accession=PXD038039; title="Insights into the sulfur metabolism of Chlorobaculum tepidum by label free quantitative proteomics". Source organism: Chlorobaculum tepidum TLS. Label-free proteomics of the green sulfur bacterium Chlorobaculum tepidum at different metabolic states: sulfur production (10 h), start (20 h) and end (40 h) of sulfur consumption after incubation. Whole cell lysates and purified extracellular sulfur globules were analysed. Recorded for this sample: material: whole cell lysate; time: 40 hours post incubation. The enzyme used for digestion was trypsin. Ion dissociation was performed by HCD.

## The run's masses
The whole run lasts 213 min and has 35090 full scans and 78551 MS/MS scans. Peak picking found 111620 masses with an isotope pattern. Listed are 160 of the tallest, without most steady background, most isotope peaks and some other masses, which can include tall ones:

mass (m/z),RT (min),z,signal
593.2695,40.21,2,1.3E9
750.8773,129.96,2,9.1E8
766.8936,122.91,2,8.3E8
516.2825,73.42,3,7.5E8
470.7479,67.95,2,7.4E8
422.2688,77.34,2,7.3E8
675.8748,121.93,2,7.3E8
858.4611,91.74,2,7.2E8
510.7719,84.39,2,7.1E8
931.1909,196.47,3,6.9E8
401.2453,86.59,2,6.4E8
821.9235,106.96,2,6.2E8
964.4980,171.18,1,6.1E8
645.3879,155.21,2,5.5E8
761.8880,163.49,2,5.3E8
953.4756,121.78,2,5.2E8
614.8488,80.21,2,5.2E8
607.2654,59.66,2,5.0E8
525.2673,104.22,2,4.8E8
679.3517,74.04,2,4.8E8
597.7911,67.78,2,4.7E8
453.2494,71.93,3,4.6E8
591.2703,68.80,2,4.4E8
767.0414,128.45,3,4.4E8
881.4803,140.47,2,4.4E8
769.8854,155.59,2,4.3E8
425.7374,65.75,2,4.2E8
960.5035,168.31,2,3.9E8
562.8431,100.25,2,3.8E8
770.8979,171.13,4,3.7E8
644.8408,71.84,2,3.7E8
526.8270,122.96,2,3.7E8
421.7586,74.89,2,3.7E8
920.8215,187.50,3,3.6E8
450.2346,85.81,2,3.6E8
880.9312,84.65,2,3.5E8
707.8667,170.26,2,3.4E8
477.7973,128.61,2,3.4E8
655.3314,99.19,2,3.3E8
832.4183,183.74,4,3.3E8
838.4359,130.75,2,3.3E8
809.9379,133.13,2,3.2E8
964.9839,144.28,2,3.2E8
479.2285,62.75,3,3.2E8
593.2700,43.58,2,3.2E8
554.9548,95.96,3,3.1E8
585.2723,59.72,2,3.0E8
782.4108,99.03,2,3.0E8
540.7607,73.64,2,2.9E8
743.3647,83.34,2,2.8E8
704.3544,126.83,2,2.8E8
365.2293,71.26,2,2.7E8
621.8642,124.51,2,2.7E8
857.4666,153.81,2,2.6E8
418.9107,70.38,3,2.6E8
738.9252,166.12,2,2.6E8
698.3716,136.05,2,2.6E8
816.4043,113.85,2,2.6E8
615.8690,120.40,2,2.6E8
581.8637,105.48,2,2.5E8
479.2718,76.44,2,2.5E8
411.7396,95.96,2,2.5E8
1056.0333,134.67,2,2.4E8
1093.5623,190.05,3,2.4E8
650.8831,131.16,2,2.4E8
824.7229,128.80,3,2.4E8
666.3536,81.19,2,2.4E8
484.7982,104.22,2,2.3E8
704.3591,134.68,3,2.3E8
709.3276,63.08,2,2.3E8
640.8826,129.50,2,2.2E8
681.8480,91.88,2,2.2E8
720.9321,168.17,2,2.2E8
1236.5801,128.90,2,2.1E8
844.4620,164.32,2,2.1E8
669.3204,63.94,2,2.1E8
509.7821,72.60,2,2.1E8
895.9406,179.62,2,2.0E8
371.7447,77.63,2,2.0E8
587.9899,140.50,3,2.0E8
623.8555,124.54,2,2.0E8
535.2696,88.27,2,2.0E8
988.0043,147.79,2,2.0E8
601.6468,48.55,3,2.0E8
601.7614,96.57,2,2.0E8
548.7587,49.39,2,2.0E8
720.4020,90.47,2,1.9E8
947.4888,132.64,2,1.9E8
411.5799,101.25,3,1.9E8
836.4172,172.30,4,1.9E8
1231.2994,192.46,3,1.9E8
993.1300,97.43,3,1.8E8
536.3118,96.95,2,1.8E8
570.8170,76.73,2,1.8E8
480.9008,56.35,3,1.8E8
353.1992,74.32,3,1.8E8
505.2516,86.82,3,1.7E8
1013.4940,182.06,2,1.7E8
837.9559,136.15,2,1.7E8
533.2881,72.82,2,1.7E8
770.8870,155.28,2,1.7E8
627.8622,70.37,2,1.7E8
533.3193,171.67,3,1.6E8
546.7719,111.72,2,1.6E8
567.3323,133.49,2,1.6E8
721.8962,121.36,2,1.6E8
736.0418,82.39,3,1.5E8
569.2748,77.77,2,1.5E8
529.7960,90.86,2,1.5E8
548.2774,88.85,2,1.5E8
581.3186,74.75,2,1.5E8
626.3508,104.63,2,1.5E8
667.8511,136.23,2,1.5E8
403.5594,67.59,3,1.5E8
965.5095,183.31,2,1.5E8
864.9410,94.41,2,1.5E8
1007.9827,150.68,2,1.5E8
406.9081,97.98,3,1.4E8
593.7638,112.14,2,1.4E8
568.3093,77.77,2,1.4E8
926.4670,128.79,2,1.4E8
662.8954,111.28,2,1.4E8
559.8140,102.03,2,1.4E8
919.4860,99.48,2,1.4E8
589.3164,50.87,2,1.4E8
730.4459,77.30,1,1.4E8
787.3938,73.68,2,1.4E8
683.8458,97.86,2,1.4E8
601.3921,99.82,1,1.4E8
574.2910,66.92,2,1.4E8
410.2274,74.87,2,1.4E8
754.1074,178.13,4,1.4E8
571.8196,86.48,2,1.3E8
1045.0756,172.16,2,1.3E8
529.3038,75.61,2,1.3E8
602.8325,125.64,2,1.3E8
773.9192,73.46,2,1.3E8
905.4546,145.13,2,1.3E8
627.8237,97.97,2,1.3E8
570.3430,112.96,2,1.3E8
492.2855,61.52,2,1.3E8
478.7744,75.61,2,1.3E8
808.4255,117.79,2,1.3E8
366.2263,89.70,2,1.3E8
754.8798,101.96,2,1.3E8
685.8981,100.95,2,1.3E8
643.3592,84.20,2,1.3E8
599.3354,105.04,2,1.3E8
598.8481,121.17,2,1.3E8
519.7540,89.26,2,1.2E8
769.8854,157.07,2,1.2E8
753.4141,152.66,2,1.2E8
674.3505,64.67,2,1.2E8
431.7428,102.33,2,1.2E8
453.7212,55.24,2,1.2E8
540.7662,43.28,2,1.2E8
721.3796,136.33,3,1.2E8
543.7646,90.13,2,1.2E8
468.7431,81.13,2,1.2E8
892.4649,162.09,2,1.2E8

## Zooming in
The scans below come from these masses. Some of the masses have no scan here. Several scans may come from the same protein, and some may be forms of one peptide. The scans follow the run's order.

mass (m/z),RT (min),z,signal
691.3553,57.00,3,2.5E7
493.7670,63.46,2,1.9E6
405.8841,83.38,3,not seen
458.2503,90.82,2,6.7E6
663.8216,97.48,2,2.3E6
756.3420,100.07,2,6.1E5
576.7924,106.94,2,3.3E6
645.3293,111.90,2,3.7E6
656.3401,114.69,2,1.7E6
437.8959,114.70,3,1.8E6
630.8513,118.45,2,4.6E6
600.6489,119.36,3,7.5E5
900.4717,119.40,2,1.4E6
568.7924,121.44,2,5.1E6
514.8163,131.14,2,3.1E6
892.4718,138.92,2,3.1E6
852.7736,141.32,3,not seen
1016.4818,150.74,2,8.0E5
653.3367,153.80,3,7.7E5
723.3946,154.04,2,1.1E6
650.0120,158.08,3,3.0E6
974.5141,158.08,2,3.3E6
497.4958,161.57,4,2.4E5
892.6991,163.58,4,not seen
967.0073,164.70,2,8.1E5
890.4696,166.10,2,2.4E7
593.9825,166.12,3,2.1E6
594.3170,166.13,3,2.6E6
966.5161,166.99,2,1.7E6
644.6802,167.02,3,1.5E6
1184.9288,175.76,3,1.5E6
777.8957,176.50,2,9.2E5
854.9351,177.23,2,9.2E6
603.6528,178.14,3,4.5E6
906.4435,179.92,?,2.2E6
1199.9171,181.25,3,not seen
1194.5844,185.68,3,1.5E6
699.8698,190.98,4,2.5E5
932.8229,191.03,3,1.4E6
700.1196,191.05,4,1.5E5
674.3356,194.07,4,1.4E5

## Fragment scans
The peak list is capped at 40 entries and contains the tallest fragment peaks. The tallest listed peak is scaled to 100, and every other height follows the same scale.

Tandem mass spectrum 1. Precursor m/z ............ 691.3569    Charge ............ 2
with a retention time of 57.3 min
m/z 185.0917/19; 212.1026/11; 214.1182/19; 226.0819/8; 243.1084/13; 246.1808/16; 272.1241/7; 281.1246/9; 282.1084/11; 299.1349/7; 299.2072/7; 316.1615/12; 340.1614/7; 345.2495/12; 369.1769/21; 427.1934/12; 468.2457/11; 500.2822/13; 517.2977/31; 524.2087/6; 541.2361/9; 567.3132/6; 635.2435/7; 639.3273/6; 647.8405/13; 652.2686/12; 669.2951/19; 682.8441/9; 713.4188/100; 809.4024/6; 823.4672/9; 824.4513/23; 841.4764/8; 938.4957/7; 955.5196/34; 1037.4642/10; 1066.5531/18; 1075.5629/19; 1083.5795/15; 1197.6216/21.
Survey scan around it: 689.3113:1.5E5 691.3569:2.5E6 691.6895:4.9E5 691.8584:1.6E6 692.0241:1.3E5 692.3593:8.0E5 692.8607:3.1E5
Peak labels:
b2	185.0917
PN internal	212.1026
NQ internal	243.1084
y2	246.1808
VGD internal	272.1241
b3-H2O	281.1246
b3-NH3	282.1084
b3	299.1349
PNQ internal	340.1614
y3	345.2495
PVGD internal	369.1769
b4	427.1934
PVGDV internal	468.2457
y5	517.2977
b5-NH3	524.2087
b5	541.2361
PVGDVV internal	567.3132
y12-NH3++	639.3273
y12++	647.8405
b6-NH3	652.2686
b6	669.2951
precursor-NH3++	682.8441
y7	713.4188
y8-H2O	823.4672
y8-NH3	824.4513
y8	841.4764
y9-NH3	938.4957
y9	955.5196
b10	1037.4642
y10-NH3	1066.5531
y10	1083.5795
y11	1197.6216
Best candidate: SPNQNQPVGDVVK - very high

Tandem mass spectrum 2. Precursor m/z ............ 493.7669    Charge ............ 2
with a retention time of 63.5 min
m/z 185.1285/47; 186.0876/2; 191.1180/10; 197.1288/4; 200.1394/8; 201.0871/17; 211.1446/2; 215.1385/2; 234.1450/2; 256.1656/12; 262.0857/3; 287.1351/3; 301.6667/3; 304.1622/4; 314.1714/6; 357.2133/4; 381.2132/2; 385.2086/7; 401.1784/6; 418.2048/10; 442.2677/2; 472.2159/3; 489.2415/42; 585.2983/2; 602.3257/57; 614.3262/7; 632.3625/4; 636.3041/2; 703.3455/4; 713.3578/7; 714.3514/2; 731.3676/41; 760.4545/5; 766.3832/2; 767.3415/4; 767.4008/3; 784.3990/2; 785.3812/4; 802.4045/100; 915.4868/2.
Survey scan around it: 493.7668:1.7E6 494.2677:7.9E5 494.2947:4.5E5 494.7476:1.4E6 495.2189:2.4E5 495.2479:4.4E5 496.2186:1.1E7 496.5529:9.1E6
Peak labels:
b2	185.1285
AN internal	186.0876
AE internal	201.0871
b3	256.1656
y2-NH3	287.1351
y5++	301.6667
y2	304.1622
LAE internal	314.1714
a4	357.2133
b4	385.2086
y3-NH3	401.1784
y3	418.2048
y4-NH3	472.2159
y4	489.2415
y5-NH3	585.2983
y5	602.3257
y6-H2O	713.3578
y6	731.3676
y7-H2O	784.3990
y7-NH3	785.3812
y7	802.4045
y8	915.4868
Best candidate: ALAEIANER - very high

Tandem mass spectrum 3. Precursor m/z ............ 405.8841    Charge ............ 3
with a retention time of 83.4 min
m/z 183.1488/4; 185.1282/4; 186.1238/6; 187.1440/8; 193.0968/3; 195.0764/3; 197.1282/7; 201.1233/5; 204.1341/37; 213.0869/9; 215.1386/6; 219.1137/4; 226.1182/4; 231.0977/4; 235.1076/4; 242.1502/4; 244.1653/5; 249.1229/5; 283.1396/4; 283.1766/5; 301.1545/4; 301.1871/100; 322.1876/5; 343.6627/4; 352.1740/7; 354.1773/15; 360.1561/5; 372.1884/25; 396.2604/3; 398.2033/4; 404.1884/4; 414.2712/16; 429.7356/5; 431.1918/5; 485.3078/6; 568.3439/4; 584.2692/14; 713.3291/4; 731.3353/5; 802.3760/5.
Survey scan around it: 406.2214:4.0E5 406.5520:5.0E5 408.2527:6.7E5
Peak labels:
AL internal	185.1282
y2-H2O	186.1238
y2	204.1341
PD internal	213.0869
FA internal	219.1137
b5-H2O++	226.1182
b3-H2O	283.1396
y3-H2O	283.1766
b3	301.1545
y3	301.1871
b4-H2O	354.1773
PDF internal	360.1561
b4	372.1884
y4-H2O	396.2604
y4	414.2712
APDF internal	431.1918
y5	485.3078
b6	584.2692
b7-H2O	713.3291
b7	731.3353
b8	802.3760
Best candidate: GDKAPDFALPGK - very high

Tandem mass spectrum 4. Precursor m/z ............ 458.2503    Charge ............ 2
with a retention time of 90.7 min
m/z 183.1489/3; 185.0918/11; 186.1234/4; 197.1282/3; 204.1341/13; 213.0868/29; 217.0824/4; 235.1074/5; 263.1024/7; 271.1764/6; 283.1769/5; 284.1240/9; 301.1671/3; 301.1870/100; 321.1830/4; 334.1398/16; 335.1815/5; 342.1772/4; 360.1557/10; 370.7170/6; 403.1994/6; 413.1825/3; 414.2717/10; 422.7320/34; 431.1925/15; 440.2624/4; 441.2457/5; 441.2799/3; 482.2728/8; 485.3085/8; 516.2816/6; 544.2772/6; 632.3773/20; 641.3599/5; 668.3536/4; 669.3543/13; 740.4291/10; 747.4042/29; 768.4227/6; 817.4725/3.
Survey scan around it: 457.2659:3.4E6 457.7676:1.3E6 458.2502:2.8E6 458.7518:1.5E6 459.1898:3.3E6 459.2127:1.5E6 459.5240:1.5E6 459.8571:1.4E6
Against scan 3, the neutral mass is about 300.14 Da lighter. Shared peaks include scan 3's y2, y3, y4 and y5. Moved by the same mass: that scan's b6 to 284.1240 (b3 here), b7 to 431.1925 (b4 here).
Peak labels:
PD-CO internal	185.0918
y2-H2O	186.1234
y2	204.1341
PD internal	213.0868
DF-CO internal	235.1074
DF internal	263.1024
y3-H2O	283.1769
b3	284.1240
y3	301.1870
DFA internal	334.1398
PDF internal	360.1557
a4	403.1994
b4-H2O	413.1825
y4	414.2717
y8++	422.7320
b4	431.1925
y5	485.3085
PDFAL internal	544.2772
y6	632.3773
y7	747.4042
Best candidate: APDFALPGK - very high

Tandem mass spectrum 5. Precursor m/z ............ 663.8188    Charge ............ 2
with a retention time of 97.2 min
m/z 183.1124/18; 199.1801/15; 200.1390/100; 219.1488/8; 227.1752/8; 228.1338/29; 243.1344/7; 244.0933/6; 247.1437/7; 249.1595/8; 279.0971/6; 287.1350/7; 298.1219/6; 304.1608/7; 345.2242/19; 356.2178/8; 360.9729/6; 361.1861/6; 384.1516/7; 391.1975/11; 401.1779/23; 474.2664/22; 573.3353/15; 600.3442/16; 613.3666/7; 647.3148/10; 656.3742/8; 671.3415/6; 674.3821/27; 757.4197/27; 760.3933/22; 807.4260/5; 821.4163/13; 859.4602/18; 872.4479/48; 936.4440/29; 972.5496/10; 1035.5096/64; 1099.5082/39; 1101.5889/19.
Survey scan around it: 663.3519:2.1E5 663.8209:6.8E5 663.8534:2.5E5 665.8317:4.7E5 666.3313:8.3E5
Peak labels:
a2	200.1390
b2	228.1338
YD internal	279.0971
y3	345.2242
b3	391.1975
y4	474.2664
y5	573.3353
y6-H2O	656.3742
y6	674.3821
y7-CH4SO	757.4197
y7	821.4163
y8-CH4SO	872.4479
y8	936.4440
y9-CH4SO	1035.5096
y9	1099.5082
Best candidate: NLYDM(ox)TVEGIR - very high
Probably co-isolated: IIELVTSQTPAR, 2+, precursor 664.38. Ions: b2 227.1752, b3 356.2178, y7 760.3933, y8 859.4602, y9 972.5496, y10 1101.5889

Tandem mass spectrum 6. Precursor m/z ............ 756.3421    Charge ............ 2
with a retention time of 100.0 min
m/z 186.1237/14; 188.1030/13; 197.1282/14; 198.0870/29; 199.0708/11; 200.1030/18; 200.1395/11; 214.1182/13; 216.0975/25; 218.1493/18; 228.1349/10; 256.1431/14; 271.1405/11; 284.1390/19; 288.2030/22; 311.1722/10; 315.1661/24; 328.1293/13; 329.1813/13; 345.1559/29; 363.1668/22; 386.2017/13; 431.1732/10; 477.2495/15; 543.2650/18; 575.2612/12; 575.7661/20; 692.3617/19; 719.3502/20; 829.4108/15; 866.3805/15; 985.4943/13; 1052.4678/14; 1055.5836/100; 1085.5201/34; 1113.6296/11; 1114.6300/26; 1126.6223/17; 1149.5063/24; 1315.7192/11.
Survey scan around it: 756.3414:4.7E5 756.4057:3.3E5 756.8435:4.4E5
Peak labels:
a2	188.1030
b2-H2O	198.0870
b2-NH3	199.0708
y2-H2O	200.1395
b2	216.0975
y2	218.1493
y3-NH3	329.1813
b3-H2O	345.1559
b3	363.1668
PWM(ox) internal	431.1732
y4	477.2495
y9-CH4SO++	543.2650
y9++	575.2612
y6	719.3502
y7	866.3805
y8	1052.4678
y9-CH4SO	1085.5201
y9	1149.5063
Best candidate: QSFPWM(ox)NQMQAK - very high

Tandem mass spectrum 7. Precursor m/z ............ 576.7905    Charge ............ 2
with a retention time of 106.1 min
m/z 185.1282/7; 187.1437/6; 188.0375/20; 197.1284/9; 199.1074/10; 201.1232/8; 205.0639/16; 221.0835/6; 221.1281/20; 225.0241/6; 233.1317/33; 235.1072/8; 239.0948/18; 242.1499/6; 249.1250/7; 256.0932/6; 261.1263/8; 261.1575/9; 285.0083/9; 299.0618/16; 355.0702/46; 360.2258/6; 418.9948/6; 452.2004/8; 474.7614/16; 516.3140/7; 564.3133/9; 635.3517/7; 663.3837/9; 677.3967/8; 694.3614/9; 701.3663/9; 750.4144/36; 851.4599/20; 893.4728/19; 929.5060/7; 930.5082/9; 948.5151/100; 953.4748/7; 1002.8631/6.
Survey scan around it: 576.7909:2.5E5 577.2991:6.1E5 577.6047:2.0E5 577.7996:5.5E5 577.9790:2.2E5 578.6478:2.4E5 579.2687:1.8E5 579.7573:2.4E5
Peak labels:
b2	205.0639
y8++	474.7614
y4	516.3140
y5	663.3837
y6	750.4144
y7	851.4599
y8-H2O	930.5082
y8	948.5151
Best candidate: GM(ox)PTSFLIDR - very high
Probably co-isolated: M(ox)ISELGFVNK, 2+, precursor 577.30. Ions: b2 261.1263, y2 261.1575, y3 360.2258, y5 564.3133, y6 677.3967, y8 893.4728

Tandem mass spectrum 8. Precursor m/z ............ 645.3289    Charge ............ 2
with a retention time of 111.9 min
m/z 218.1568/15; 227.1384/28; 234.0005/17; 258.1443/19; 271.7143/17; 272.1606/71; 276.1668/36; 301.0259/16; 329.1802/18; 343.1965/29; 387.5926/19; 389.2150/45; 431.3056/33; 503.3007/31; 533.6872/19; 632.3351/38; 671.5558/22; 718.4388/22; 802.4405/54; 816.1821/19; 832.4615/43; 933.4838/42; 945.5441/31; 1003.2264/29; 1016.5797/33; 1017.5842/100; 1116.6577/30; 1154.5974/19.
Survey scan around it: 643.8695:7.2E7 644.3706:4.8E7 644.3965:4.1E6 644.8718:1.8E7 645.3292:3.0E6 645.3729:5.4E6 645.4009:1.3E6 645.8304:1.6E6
Peak labels:
y2	276.1668
y6	632.3351
y8	802.4405
y9	933.4838
Best candidate: EAGVMGLAGIDTR - high

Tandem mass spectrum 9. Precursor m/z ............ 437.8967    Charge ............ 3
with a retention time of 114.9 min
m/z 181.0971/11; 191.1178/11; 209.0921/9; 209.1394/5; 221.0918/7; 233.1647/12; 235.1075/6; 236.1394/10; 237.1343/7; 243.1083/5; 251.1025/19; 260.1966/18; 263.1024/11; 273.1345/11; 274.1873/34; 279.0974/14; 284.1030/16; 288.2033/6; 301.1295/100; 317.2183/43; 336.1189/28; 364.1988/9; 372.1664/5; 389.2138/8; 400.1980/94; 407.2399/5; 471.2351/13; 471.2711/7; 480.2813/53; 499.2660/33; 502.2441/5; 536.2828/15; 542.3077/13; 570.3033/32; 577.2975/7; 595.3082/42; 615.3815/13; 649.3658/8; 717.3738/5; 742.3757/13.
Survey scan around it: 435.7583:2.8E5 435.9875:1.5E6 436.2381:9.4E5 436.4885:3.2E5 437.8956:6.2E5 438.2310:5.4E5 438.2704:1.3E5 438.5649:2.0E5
Peak labels:
HV-CO internal	209.1394
YG internal	221.0918
FD-CO internal	235.1075
HV internal	237.1343
DY-CO internal	251.1025
y2	260.1966
FD internal	263.1024
a2	273.1345
DY internal	279.0974
b2	301.1295
y3	317.2183
DYG internal	336.1189
b3	400.1980
HVVA internal	407.2399
a4	471.2711
y4	480.2813
b4	499.2660
a5	542.3077
b5	570.3033
y5-H2O	577.2975
y5	595.3082
b6	717.3738
y6	742.3757
Best candidate: YHVVAFDYGIK - very high

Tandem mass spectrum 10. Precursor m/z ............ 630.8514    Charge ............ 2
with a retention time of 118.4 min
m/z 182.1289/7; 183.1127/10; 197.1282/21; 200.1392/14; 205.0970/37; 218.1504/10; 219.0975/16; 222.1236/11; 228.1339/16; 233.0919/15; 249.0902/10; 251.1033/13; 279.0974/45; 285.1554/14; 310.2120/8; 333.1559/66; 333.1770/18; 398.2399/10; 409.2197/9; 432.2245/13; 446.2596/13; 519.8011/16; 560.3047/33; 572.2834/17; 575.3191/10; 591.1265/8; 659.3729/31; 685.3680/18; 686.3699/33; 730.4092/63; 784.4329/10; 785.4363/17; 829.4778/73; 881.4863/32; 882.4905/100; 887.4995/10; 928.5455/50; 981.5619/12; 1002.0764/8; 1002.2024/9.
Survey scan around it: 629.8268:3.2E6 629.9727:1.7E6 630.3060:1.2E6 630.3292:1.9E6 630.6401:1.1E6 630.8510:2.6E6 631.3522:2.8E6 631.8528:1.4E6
Peak labels:
y2-H2O	200.1392
b2	205.0970
y2	218.1504
QV internal	228.1339
AVN internal	285.1554
b3	333.1559
y3	333.1770
QVVA internal	398.2399
b4	432.2245
y4	446.2596
y10-H2O++	519.8011
y5	560.3047
y6	659.3729
y7	730.4092
y8	829.4778
y9	928.5455
Best candidate: GFQVVAVNLDAK - very high
Probably co-isolated: YDVPVIYYAR, 2+, precursor 629.83. Ions: b2 279.0974, y3 409.2197, y4 572.2834, y5 685.3680, y6 784.4329, y7 881.4863

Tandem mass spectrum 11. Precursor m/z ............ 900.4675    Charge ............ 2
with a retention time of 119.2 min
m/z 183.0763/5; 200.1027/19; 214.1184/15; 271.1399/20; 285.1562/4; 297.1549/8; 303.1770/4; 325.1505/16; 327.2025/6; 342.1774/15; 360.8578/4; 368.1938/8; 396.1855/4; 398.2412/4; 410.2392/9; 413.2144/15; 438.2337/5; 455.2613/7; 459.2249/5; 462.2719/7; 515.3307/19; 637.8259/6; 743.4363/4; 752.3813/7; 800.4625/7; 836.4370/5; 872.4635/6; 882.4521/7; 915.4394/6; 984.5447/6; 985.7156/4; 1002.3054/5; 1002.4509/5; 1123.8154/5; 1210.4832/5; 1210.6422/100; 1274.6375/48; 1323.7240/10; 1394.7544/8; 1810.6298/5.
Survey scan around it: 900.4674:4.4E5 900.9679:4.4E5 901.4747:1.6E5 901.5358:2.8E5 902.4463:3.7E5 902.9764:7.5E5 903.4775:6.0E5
Peak labels:
b2-NH3	183.0763
b2	200.1027
AAA internal	214.1184
b3	271.1399
y2	303.1770
b4-NH3	325.1505
AAAI internal	327.2025
b4	342.1774
b5-NH3	396.1855
b5	413.2144
y4	515.3307
y11++	637.8259
y6	743.4363
y7	800.4625
y9-CH4SO	984.5447
y11-CH4SO	1210.6422
y11	1274.6375
y12-CH4SO	1323.7240
y13-CH4SO	1394.7544
Best candidate: AQAAAIPEM(ox)TGLDLVQR - very high

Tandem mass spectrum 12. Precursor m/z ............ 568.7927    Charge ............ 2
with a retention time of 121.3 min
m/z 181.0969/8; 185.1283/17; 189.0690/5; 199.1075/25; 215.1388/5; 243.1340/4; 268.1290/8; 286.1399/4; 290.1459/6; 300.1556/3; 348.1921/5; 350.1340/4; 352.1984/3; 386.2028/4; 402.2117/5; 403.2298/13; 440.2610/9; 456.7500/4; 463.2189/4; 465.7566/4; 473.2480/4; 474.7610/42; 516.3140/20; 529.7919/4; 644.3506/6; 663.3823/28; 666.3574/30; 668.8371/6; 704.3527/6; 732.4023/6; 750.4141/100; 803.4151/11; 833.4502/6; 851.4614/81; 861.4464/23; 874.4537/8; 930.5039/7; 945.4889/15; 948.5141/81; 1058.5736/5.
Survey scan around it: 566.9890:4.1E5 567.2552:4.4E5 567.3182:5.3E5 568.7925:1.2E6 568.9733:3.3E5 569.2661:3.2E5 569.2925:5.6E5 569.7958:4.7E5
Against scan 7, the neutral mass is about 16.00 Da lighter. Shared peaks include that scan's y4, y5, y6, y7, y8 and y8++. Moved by the same mass: that scan's b2 to 189.0690.
Peak labels:
PT-H2O internal	181.0969
b2	189.0690
PT internal	199.1075
PTS-H2O internal	268.1290
PTS internal	286.1399
y2	290.1459
SFL internal	348.1921
y3-NH3	386.2028
y3	403.2298
y8-H2O++	465.7566
y8++	474.7610
y4	516.3140
y5	663.3823
y6-H2O	732.4023
y6	750.4141
y7-H2O	833.4502
y7	851.4614
y8-H2O	930.5039
y8	948.5141
Best candidate: GMPTSFLIDR - very high

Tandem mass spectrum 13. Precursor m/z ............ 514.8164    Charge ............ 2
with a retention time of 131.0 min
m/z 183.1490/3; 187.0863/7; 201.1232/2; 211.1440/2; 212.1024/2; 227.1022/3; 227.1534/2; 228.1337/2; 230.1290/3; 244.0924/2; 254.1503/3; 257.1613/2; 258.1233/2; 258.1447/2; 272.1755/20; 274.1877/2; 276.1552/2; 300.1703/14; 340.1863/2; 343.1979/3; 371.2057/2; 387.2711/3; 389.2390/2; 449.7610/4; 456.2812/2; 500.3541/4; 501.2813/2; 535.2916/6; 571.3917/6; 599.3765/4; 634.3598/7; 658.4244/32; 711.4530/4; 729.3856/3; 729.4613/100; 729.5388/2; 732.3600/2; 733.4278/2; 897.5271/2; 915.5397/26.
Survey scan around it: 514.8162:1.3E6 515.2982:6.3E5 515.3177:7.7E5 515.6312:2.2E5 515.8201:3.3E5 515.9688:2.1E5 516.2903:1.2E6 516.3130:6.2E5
Peak labels:
WA-CO internal	230.1290
y2-NH3	257.1613
WA internal	258.1233
a2	272.1755
y2	274.1877
b2	300.1703
ASAL internal	343.1979
b3	371.2057
y3	387.2711
y8-NH3++	449.7610
y4	500.3541
y5	571.3917
y6	658.4244
y7-H2O	711.4530
y7	729.4613
y8-H2O	897.5271
y8	915.5397
Best candidate: IWASALIVR - very high

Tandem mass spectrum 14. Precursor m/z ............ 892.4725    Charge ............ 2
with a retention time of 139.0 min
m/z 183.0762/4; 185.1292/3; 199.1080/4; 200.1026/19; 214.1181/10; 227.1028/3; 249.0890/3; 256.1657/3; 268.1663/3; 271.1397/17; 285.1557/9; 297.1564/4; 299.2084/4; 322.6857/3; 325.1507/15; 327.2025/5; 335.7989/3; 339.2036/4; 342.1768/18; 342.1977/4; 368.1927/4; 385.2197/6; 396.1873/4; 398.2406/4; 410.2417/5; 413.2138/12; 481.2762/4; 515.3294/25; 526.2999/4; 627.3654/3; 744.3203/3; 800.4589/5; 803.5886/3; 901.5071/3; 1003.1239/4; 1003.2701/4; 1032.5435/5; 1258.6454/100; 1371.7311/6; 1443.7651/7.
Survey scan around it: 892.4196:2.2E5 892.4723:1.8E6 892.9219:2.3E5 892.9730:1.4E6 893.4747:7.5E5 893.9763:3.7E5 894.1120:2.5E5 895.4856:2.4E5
Compared with scan 11, the neutral mass is about 15.99 Da lighter. Recurring here: scan 11's b2, b3, b4, b5, y4 and y7. Moved by the same mass: that scan's y11 to 1258.6454.
Peak labels:
b2-NH3	183.0762
AI internal	185.1292
PE-CO internal	199.1080
b2	200.1026
AAA internal	214.1181
PE internal	227.1028
AAI internal	256.1657
b3	271.1397
b4-NH3	325.1507
AAAI internal	327.2025
b4	342.1768
y3-NH3	385.2197
b5-NH3	396.1873
b5	413.2138
y4	515.3294
b6	526.2999
y7	800.4589
y8	901.5071
y9	1032.5435
y11	1258.6454
y12	1371.7311
Best candidate: AQAAAIPEMTGLDLVQR - very high

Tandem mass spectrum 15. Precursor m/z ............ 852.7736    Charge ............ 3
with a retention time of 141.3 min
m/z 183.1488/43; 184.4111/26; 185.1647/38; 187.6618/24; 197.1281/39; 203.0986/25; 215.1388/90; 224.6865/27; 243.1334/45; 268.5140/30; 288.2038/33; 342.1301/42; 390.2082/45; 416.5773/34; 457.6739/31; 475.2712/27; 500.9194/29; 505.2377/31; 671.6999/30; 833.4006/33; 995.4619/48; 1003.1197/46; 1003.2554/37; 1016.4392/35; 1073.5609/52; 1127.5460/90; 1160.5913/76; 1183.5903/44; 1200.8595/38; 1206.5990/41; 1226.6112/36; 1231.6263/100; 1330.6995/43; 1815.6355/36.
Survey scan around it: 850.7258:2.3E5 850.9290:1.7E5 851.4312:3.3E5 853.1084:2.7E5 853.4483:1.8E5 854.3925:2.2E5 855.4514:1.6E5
Peak labels:
y2	288.2038
y9	1073.5609
b12	1127.5460
y10	1160.5913
b13	1226.6112
y11	1231.6263
y12	1330.6995
Best candidate: YLGGHSDVIGGAVVASDDNLNLTIR - high

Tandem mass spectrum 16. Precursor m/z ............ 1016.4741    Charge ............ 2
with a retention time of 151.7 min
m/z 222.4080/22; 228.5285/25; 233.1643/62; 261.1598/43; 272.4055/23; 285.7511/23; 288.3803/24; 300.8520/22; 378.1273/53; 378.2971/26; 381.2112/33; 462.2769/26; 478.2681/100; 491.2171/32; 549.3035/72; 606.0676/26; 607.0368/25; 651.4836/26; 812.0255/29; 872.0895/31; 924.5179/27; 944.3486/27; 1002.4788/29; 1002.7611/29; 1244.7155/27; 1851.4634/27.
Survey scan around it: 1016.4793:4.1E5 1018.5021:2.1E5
Peak labels: none made
Best candidate: not identified

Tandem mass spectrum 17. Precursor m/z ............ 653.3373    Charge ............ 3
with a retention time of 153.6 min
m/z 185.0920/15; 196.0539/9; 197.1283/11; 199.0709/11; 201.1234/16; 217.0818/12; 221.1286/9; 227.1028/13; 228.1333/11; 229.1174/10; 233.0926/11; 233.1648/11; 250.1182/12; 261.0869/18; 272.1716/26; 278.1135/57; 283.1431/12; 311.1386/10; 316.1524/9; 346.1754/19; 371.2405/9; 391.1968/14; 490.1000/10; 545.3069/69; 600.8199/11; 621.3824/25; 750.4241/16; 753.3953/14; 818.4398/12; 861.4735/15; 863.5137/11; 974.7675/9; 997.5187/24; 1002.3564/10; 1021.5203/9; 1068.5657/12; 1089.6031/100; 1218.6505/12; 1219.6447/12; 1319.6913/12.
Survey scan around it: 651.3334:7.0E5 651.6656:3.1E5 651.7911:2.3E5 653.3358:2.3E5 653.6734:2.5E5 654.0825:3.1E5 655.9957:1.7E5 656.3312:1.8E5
Peak labels:
VP internal	197.1283
EP internal	227.1028
NL internal	228.1333
a2	250.1182
b2-NH3	261.0869
y2	272.1716
b2	278.1135
y3	371.2405
b3	391.1968
y9++	545.3069
y10-H2O++	600.8199
y5	621.3824
y6	750.4241
y7	863.5137
y9	1089.6031
y10	1218.6505
y10 isotope	1219.6447
y11	1319.6913
Best candidate: YNLFTTEPELEHLVPR - very high

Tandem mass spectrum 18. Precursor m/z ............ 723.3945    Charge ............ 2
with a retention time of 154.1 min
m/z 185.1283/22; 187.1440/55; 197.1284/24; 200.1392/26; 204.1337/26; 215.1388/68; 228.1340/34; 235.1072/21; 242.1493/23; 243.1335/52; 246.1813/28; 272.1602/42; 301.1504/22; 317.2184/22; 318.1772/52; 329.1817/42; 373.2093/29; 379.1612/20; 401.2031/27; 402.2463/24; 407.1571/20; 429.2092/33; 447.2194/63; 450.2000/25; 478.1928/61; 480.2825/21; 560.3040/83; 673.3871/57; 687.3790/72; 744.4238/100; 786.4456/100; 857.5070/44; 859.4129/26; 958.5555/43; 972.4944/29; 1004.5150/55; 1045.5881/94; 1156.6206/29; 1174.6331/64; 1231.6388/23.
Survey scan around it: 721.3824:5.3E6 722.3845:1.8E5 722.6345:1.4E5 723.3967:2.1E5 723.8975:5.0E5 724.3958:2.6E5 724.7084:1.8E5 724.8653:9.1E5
Peak labels:
AL internal	185.1283
TL-CO internal	187.1440
TL-H2O internal	197.1284
y2	204.1337
TL internal	215.1388
LE internal	243.1335
b3	272.1602
y3-NH3	301.1504
y3	318.1772
a4	373.2093
b4	401.2031
y4-H2O	429.2092
y4	447.2194
y5	560.3040
y6	673.3871
y7	744.4238
y8	857.5070
y9	958.5555
y10	1045.5881
y11-H2O	1156.6206
y11	1174.6331
Best candidate: SALESTLALLENGK - very high

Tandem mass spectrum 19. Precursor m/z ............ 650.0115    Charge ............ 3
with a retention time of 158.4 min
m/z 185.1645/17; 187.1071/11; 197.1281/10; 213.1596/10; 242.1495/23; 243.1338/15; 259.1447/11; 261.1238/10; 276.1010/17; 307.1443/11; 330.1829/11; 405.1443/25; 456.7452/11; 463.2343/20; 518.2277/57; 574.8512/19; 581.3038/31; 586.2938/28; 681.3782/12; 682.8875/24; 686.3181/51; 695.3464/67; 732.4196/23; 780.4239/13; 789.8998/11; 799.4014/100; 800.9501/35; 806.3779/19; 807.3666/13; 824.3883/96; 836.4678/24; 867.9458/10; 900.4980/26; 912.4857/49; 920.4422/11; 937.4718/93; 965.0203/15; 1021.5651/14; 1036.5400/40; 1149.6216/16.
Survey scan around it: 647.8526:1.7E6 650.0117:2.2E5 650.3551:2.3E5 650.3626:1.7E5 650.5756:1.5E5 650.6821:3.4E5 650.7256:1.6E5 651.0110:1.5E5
Peak labels:
LV-CO internal	185.1645
SV internal	187.1071
LV internal	213.1596
EI internal	243.1338
b2	276.1010
b3	405.1443
b4	518.2277
y5	581.3038
b6	686.3181
y6	695.3464
b7	799.4014
y7-H2O	806.3779
y7-NH3	807.3666
y7	824.3883
b8	912.4857
y8-NH3	920.4422
y8	937.4718
y9	1036.5400
y10	1149.6216
Best candidate: M(ox)QEIPAILVLENGSVYR - very high

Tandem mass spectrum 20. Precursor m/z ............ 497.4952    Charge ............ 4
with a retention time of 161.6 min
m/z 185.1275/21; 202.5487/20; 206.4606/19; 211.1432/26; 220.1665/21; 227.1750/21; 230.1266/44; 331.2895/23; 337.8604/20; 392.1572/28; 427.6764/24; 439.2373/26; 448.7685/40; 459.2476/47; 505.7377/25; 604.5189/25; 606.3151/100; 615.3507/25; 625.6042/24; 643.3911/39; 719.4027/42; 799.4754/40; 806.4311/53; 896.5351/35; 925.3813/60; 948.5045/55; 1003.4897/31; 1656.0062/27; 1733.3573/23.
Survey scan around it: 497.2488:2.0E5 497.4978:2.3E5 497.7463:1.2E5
Peak labels: none made
Best candidate: no confident match

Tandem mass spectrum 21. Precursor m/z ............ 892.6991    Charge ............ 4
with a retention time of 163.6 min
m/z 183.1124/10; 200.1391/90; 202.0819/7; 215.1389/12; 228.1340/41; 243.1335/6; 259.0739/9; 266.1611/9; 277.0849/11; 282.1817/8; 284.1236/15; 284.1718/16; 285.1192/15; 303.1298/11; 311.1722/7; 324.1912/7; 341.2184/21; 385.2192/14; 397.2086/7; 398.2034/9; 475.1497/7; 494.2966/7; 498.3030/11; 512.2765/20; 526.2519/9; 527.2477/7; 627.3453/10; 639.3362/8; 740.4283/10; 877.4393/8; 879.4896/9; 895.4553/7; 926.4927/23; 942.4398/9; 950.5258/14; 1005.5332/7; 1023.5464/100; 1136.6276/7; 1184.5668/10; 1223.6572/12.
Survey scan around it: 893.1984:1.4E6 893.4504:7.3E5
Peak labels:
a2	200.1391
SN internal	202.0819
TI internal	215.1389
b2	228.1340
IE internal	243.1335
EM(ox)-H2O internal	259.0739
y2-H2O	266.1611
EM(ox) internal	277.0849
PGE internal	284.1236
y2	284.1718
SNT-H2O internal	285.1192
SNT internal	303.1298
b3-NH3	324.1912
b3	341.2184
y3	385.2192
LPGE internal	397.2086
y4	498.3030
y9++	512.2765
PGELE internal	526.2519
y5	627.3453
PGELEL internal	639.3362
y6	740.4283
y8	926.4927
y9-H2O	1005.5332
y9	1023.5464
y10	1136.6276
y11	1223.6572
Best candidate: NLLSNTIEITSQNHGFAVEM(ox)ESLPGELELTHK - high

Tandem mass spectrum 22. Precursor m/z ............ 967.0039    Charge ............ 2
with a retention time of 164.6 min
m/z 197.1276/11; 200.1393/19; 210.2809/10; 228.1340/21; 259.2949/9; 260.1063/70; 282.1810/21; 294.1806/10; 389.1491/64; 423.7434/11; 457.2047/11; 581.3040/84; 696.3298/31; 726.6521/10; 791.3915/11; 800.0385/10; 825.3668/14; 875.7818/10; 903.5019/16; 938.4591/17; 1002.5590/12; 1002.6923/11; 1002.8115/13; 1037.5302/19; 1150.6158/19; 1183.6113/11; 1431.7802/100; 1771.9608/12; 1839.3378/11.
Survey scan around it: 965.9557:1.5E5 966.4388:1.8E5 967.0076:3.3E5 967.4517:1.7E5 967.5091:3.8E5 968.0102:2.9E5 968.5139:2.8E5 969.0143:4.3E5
Peak labels:
b2	260.1063
IPA internal	282.1810
b3	389.1491
y5	581.3040
y6	696.3298
y7	825.3668
y8	938.4591
y9	1037.5302
y10	1150.6158
y13	1431.7802
Best candidate: MQEIPAILVLEN(deam)GSVYR - very high

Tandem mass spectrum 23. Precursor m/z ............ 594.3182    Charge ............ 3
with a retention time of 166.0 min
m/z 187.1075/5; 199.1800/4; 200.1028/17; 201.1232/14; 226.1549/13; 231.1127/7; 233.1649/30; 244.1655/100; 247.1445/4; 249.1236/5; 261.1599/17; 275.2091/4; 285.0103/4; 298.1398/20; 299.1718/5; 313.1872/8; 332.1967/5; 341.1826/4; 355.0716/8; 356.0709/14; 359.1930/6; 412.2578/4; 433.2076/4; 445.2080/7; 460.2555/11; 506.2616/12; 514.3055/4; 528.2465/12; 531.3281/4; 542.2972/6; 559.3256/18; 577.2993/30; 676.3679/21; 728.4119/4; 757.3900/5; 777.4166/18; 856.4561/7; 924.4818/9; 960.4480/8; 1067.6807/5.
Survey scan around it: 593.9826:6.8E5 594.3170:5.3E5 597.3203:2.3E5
Peak labels:
AQ internal	200.1028
TV internal	201.1232
y2-H2O	226.1549
FT-H2O internal	231.1127
a2	233.1649
y2	244.1655
FT internal	249.1236
b2	261.1599
PAE internal	298.1398
AQV internal	299.1718
LAQ internal	313.1872
b3	332.1967
y3-H2O	341.1826
y3	359.1930
LAQV internal	412.2578
VAFD internal	433.2076
PAEF internal	445.2080
b4	460.2555
y4	506.2616
a5	531.3281
b5-NH3	542.2972
b5	559.3256
y5	577.2993
y6	676.3679
y7	777.4166
b8	856.4561
y8	924.4818
Best candidate: FLAQVPAEFTVAFDPK via the M+1 peak - very high

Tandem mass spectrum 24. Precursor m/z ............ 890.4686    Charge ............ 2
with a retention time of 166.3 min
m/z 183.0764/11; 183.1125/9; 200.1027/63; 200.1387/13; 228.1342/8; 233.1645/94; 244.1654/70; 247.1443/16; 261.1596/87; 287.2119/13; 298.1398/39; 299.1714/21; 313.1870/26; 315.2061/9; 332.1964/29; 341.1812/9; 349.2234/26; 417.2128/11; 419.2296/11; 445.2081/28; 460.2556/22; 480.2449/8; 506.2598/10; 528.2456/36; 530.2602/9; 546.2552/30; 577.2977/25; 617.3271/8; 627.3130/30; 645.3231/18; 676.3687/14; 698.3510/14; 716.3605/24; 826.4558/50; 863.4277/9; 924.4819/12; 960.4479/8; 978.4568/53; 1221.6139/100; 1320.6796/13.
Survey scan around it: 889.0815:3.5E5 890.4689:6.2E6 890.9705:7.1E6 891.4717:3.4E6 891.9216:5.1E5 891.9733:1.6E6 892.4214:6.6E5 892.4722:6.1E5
Peak labels:
AQ internal	200.1027
QV-CO internal	200.1387
QV internal	228.1342
a2	233.1645
y2	244.1654
b2	261.1596
PAE internal	298.1398
AQV internal	299.1714
LAQ internal	313.1870
b3	332.1964
y3-H2O	341.1812
FTVA internal	419.2296
PAEF internal	445.2081
b4	460.2556
y4	506.2598
PAEFT internal	546.2552
y5	577.2977
PAEFTV internal	645.3231
y6	676.3687
y13-NH3++	716.3605
y8	924.4819
y11	1221.6139
y12	1320.6796
Best candidate: FLAQVPAEFTVAFDPK - very high

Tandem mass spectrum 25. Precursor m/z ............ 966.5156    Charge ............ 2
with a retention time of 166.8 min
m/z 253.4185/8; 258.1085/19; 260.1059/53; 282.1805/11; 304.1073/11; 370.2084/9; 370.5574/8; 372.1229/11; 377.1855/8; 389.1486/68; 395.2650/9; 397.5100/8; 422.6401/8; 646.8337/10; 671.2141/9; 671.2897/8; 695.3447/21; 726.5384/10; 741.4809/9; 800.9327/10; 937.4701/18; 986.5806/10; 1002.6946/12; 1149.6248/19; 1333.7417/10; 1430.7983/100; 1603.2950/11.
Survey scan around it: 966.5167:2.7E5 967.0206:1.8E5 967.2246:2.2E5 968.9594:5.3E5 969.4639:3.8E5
Compared with scan 22, this peptide measures about 0.98 Da lighter. The peaks in common include that scan's b2 and b3. Moved by the same mass: that scan's y6 to 695.3447, y8 to 937.4701, y10 to 1149.6248, y13 to 1430.7983.
Peak labels:
QE internal	258.1085
b2	260.1059
IPA internal	282.1805
b3-NH3	372.1229
b3	389.1486
IPAI internal	395.2650
y6	695.3447
y8	937.4701
y10	1149.6248
y12	1333.7417
y13	1430.7983
Best candidate: MQEIPAILVLENGSVYR - high

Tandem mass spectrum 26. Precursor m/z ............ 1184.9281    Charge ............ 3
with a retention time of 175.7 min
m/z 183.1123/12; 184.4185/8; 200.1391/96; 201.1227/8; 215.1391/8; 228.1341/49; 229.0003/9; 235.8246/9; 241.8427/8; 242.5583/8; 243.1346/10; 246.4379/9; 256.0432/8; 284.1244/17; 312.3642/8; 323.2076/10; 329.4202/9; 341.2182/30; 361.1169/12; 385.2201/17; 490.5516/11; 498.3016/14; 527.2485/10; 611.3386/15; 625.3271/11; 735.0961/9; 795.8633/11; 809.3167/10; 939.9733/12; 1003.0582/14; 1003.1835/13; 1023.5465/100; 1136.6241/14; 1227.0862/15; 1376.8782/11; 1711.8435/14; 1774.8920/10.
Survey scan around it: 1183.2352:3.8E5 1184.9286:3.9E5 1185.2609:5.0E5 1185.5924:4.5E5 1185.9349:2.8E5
Peak labels:
LS-H2O internal	183.1123
a2	200.1391
LS internal	201.1227
TI internal	215.1391
b2	228.1341
IE internal	243.1346
PGE internal	284.1244
b3-H2O	323.2076
b3	341.2182
y3	385.2201
y4	498.3016
b6-H2O	625.3271
y9	1023.5465
y10	1136.6241
y22++	1227.0862
y15	1711.8435
Best candidate: NLLSNTIEITSQNHGFAVEMESLPGELELTHK via the M+1 peak - high

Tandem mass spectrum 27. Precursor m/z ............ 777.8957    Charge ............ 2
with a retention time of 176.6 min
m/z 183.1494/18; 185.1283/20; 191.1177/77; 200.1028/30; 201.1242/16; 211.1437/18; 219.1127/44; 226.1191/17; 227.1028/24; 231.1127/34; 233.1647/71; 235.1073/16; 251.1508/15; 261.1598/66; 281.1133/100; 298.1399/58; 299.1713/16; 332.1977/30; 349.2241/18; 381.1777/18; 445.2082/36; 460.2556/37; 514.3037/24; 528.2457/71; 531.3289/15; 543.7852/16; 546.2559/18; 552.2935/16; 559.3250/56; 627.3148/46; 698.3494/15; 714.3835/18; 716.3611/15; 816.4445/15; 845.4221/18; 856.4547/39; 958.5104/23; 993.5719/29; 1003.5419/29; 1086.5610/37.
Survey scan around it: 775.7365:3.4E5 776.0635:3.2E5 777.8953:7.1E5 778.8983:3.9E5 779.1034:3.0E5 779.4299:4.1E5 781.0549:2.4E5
Against scan 24, the neutral mass is about 225.15 Da lighter. Recurring here: that scan's b2, b3 and b4. Moved by the same mass: scan 24's y4 to 281.1133 (y2 here).
Peak labels:
a2	233.1647
b2	261.1598
y2	281.1133
PAE internal	298.1399
AQV internal	299.1713
b3	332.1977
PAEF internal	445.2082
b4	460.2556
a5	531.3289
PAEFT internal	546.2559
b5	559.3250
b8	856.4547
b10-H2O	1086.5610
Best candidate: FLAQVPAEFTVAFD - very high

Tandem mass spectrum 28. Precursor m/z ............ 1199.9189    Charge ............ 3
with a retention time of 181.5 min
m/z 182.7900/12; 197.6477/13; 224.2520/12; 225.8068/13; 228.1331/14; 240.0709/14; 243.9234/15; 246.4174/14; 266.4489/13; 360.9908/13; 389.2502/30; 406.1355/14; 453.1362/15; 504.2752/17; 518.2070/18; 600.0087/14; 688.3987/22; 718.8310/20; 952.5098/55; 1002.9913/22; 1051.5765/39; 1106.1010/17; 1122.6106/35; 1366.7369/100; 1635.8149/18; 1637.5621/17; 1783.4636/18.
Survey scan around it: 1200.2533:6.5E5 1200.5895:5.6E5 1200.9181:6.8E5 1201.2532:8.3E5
Peak labels:
y3	389.2502
y4	504.2752
b5	518.2070
y6	688.3987
y8	952.5098
y9	1051.5765
y10	1122.6106
y12	1366.7369
y15	1635.8149
Best candidate: TTADEVLAM(ox)NPDGIFLSNGPGDPFAVTYAIDTIR - high

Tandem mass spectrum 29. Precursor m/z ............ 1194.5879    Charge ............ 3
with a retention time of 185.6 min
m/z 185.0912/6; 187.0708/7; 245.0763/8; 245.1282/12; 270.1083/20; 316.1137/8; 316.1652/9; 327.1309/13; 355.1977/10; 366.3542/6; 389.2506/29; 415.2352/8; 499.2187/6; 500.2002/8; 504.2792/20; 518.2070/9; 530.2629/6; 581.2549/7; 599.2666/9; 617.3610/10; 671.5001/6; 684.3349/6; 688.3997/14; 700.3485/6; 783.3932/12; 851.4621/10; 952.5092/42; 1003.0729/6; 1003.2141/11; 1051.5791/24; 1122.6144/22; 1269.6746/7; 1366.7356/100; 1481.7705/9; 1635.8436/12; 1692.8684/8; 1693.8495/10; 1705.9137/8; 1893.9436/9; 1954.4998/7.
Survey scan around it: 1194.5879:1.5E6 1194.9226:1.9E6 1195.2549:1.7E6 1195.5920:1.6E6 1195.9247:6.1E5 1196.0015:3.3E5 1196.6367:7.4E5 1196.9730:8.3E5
Relative to scan 28, this peptide measures about 15.99 Da lighter. Shared peaks include scan 28's y3, y4, y6, y8, y9, y10, y12 and y15.
Peak labels:
b2-H2O	185.0912
AD internal	187.0708
DE internal	245.0763
PF internal	245.1282
PDG internal	270.1083
ADE internal	316.1137
PFA internal	316.1652
NPD internal	327.1309
y3	389.2506
VLAM internal	415.2352
b5-H2O	500.2002
y4	504.2792
b5	518.2070
PDGIF internal	530.2629
b6-H2O	599.2666
y5	617.3610
y6	688.3997
b8-H2O	783.3932
y7	851.4621
y8	952.5092
y9	1051.5791
y10	1122.6144
y11	1269.6746
y12	1366.7356
y13	1481.7705
y15	1635.8436
y16	1692.8684
y18	1893.9436
Best candidate: TTADEVLAMNPDGIFLSNGPGDPFAVTYAIDTIR - high

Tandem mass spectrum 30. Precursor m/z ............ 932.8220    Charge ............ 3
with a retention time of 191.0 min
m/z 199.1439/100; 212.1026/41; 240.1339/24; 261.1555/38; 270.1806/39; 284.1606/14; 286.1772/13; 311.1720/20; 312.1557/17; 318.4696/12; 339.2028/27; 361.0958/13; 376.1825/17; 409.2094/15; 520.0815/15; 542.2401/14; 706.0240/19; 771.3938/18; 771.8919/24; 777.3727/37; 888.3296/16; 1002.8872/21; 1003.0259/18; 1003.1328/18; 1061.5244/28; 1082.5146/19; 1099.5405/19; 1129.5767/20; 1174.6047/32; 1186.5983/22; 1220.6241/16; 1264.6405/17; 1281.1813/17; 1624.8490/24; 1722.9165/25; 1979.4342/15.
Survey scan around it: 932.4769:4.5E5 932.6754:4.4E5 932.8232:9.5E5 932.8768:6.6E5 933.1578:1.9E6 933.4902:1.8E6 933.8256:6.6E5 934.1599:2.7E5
Peak labels:
b2	199.1439
y2	261.1555
b3	270.1806
b4-H2O	339.2028
y3	376.1825
y7	777.3727
y10	1061.5244
y11	1174.6047
y23++	1220.6241
y16	1722.9165
Best candidate: VVASALDSMTVVAHQILNGISNSIDNK - high

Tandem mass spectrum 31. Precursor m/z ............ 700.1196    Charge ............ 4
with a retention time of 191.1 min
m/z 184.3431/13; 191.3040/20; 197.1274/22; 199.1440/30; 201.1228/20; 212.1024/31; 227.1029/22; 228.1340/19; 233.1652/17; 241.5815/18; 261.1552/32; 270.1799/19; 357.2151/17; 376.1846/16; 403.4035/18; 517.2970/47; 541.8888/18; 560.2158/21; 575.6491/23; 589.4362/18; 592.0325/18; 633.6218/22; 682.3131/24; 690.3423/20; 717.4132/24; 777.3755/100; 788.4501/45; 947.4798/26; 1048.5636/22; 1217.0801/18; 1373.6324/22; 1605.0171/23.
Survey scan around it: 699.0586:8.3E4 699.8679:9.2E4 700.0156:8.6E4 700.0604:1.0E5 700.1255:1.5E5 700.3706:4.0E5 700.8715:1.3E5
Peak labels:
b2	199.1440
y2	261.1552
b3	270.1799
b4	357.2151
y3	376.1846
y6	690.3423
y7	777.3755
y9	947.4798
Best candidate: VVASALDSMTVVAHQILNGISNSIDNK via the M+1 peak - high

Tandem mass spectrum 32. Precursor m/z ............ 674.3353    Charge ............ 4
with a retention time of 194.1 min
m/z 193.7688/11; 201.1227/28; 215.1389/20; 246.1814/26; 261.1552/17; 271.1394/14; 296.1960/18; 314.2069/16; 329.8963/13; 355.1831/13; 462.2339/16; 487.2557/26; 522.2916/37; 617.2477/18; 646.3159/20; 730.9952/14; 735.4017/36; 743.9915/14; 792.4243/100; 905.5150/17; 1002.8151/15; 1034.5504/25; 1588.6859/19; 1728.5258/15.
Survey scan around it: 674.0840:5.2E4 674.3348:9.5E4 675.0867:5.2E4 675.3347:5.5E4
Peak labels: none made
Best candidate: no reliable match

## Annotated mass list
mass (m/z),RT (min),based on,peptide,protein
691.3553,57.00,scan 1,SPNQNQPVGDVVK,Uncharacterized protein (Q8KFL6)
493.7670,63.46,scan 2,ALAEIANER,Trans-sulfuration enzyme family protein (Q8KEI8)
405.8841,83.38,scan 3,GDKAPDFALPGK,"Thiol:disulfide interchange protein DsbE, putative (Q8KDH8)"
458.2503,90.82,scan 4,APDFALPGK,"Thiol:disulfide interchange protein DsbE, putative (Q8KDH8)"
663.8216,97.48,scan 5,NLYDM(ox)TVEGIR,carA
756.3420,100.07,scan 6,QSFPWM(ox)NQMQAK,"Thiol:disulfide interchange protein DsbE, putative (Q8KDH8)"
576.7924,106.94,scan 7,GM(ox)PTSFLIDR,"Thiol:disulfide interchange protein DsbE, putative (Q8KDH8)"
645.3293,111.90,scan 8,EAGVMGLAGIDTR,carA
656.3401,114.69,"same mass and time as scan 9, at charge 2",YHVVAFDYGIK,carA
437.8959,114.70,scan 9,YHVVAFDYGIK,carA
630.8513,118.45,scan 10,GFQVVAVNLDAK,"Thiol:disulfide interchange protein DsbE, putative (Q8KDH8)"
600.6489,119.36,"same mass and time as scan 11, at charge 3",AQAAAIPEM(ox)TGLDLVQR,carA
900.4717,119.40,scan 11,AQAAAIPEM(ox)TGLDLVQR,carA
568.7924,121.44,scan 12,GMPTSFLIDR,"Thiol:disulfide interchange protein DsbE, putative (Q8KDH8)"
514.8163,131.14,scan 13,IWASALIVR,carA
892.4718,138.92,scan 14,AQAAAIPEMTGLDLVQR,carA
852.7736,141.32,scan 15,YLGGHSDVIGGAVVASDDNLNLTIR,Trans-sulfuration enzyme family protein (Q8KEI8)
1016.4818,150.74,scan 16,unlabelled,-
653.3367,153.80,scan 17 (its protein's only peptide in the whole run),YNLFTTEPELEHLVPR,Uncharacterized protein (Q8KFU9) (rests on one peptide)
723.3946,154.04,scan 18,SALESTLALLENGK,Trans-sulfuration enzyme family protein (Q8KEI8)
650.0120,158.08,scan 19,M(ox)QEIPAILVLENGSVYR,carA
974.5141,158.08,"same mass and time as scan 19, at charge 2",M(ox)QEIPAILVLENGSVYR,carA
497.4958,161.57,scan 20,unlabelled,-
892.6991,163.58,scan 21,NLLSNTIEITSQNHGFAVEM(ox)ESLPGELELTHK,carA
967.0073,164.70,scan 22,MQEIPAILVLEN(deam)GSVYR,carA
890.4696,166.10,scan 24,FLAQVPAEFTVAFDPK,"Thiol:disulfide interchange protein DsbE, putative (Q8KDH8)"
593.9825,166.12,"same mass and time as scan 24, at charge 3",FLAQVPAEFTVAFDPK,"Thiol:disulfide interchange protein DsbE, putative (Q8KDH8)"
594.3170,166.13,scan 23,FLAQVPAEFTVAFDPK via the M+1 peak,"Thiol:disulfide interchange protein DsbE, putative (Q8KDH8)"
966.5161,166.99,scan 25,MQEIPAILVLENGSVYR,carA
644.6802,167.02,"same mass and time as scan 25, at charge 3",MQEIPAILVLENGSVYR,carA
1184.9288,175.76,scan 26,NLLSNTIEITSQNHGFAVEMESLPGELELTHK via the M+1 peak,carA
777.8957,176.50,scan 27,FLAQVPAEFTVAFD,"Thiol:disulfide interchange protein DsbE, putative (Q8KDH8)"
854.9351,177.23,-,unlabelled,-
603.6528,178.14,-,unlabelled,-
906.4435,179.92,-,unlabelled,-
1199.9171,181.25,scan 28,TTADEVLAM(ox)NPDGIFLSNGPGDPFAVTYAIDTIR,carA
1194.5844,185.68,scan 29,TTADEVLAMNPDGIFLSNGPGDPFAVTYAIDTIR,carA
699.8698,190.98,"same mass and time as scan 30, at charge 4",VVASALDSMTVVAHQILNGISNSIDNK,Uncharacterized protein (Q8KFL6)
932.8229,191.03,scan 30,VVASALDSMTVVAHQILNGISNSIDNK,Uncharacterized protein (Q8KFL6)
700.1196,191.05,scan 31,VVASALDSMTVVAHQILNGISNSIDNK via the M+1 peak,Uncharacterized protein (Q8KFL6)
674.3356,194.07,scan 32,unlabelled,-

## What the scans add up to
- Scans 1, 30 and 31: 2 peptides of Uncharacterized protein (CT0310, Q8KFL6). These scans cover residues 7-19 and 43-69 of its 71 residues.
- Scans 2, 15 and 18: 3 peptides of Trans-sulfuration enzyme family protein (CT0701, Q8KEI8). These scans cover residues 53-66, 155-163 and 196-220 of its 380 residues.
- Scans 3, 4, 6, 7, 10, 12, 23, 24 and 27: 7 peptides of Thiol:disulfide interchange protein DsbE, putative (CT1072, Q8KDH8). These scans cover residues 32-43, 71-82, 87-98, 105-120 and 131-140 of its 170 residues.
- Scans 5, 8, 9, 11, 13, 14, 19, 21, 22, 25, 26, 28 and 29: 8 peptides of Carbamoyl phosphate synthase small chain (carA, Q8KGA2). These scans cover residues 1-17, 76-84, 105-117, 145-161, 177-187, 208-241 and 286-328 of its 366 residues.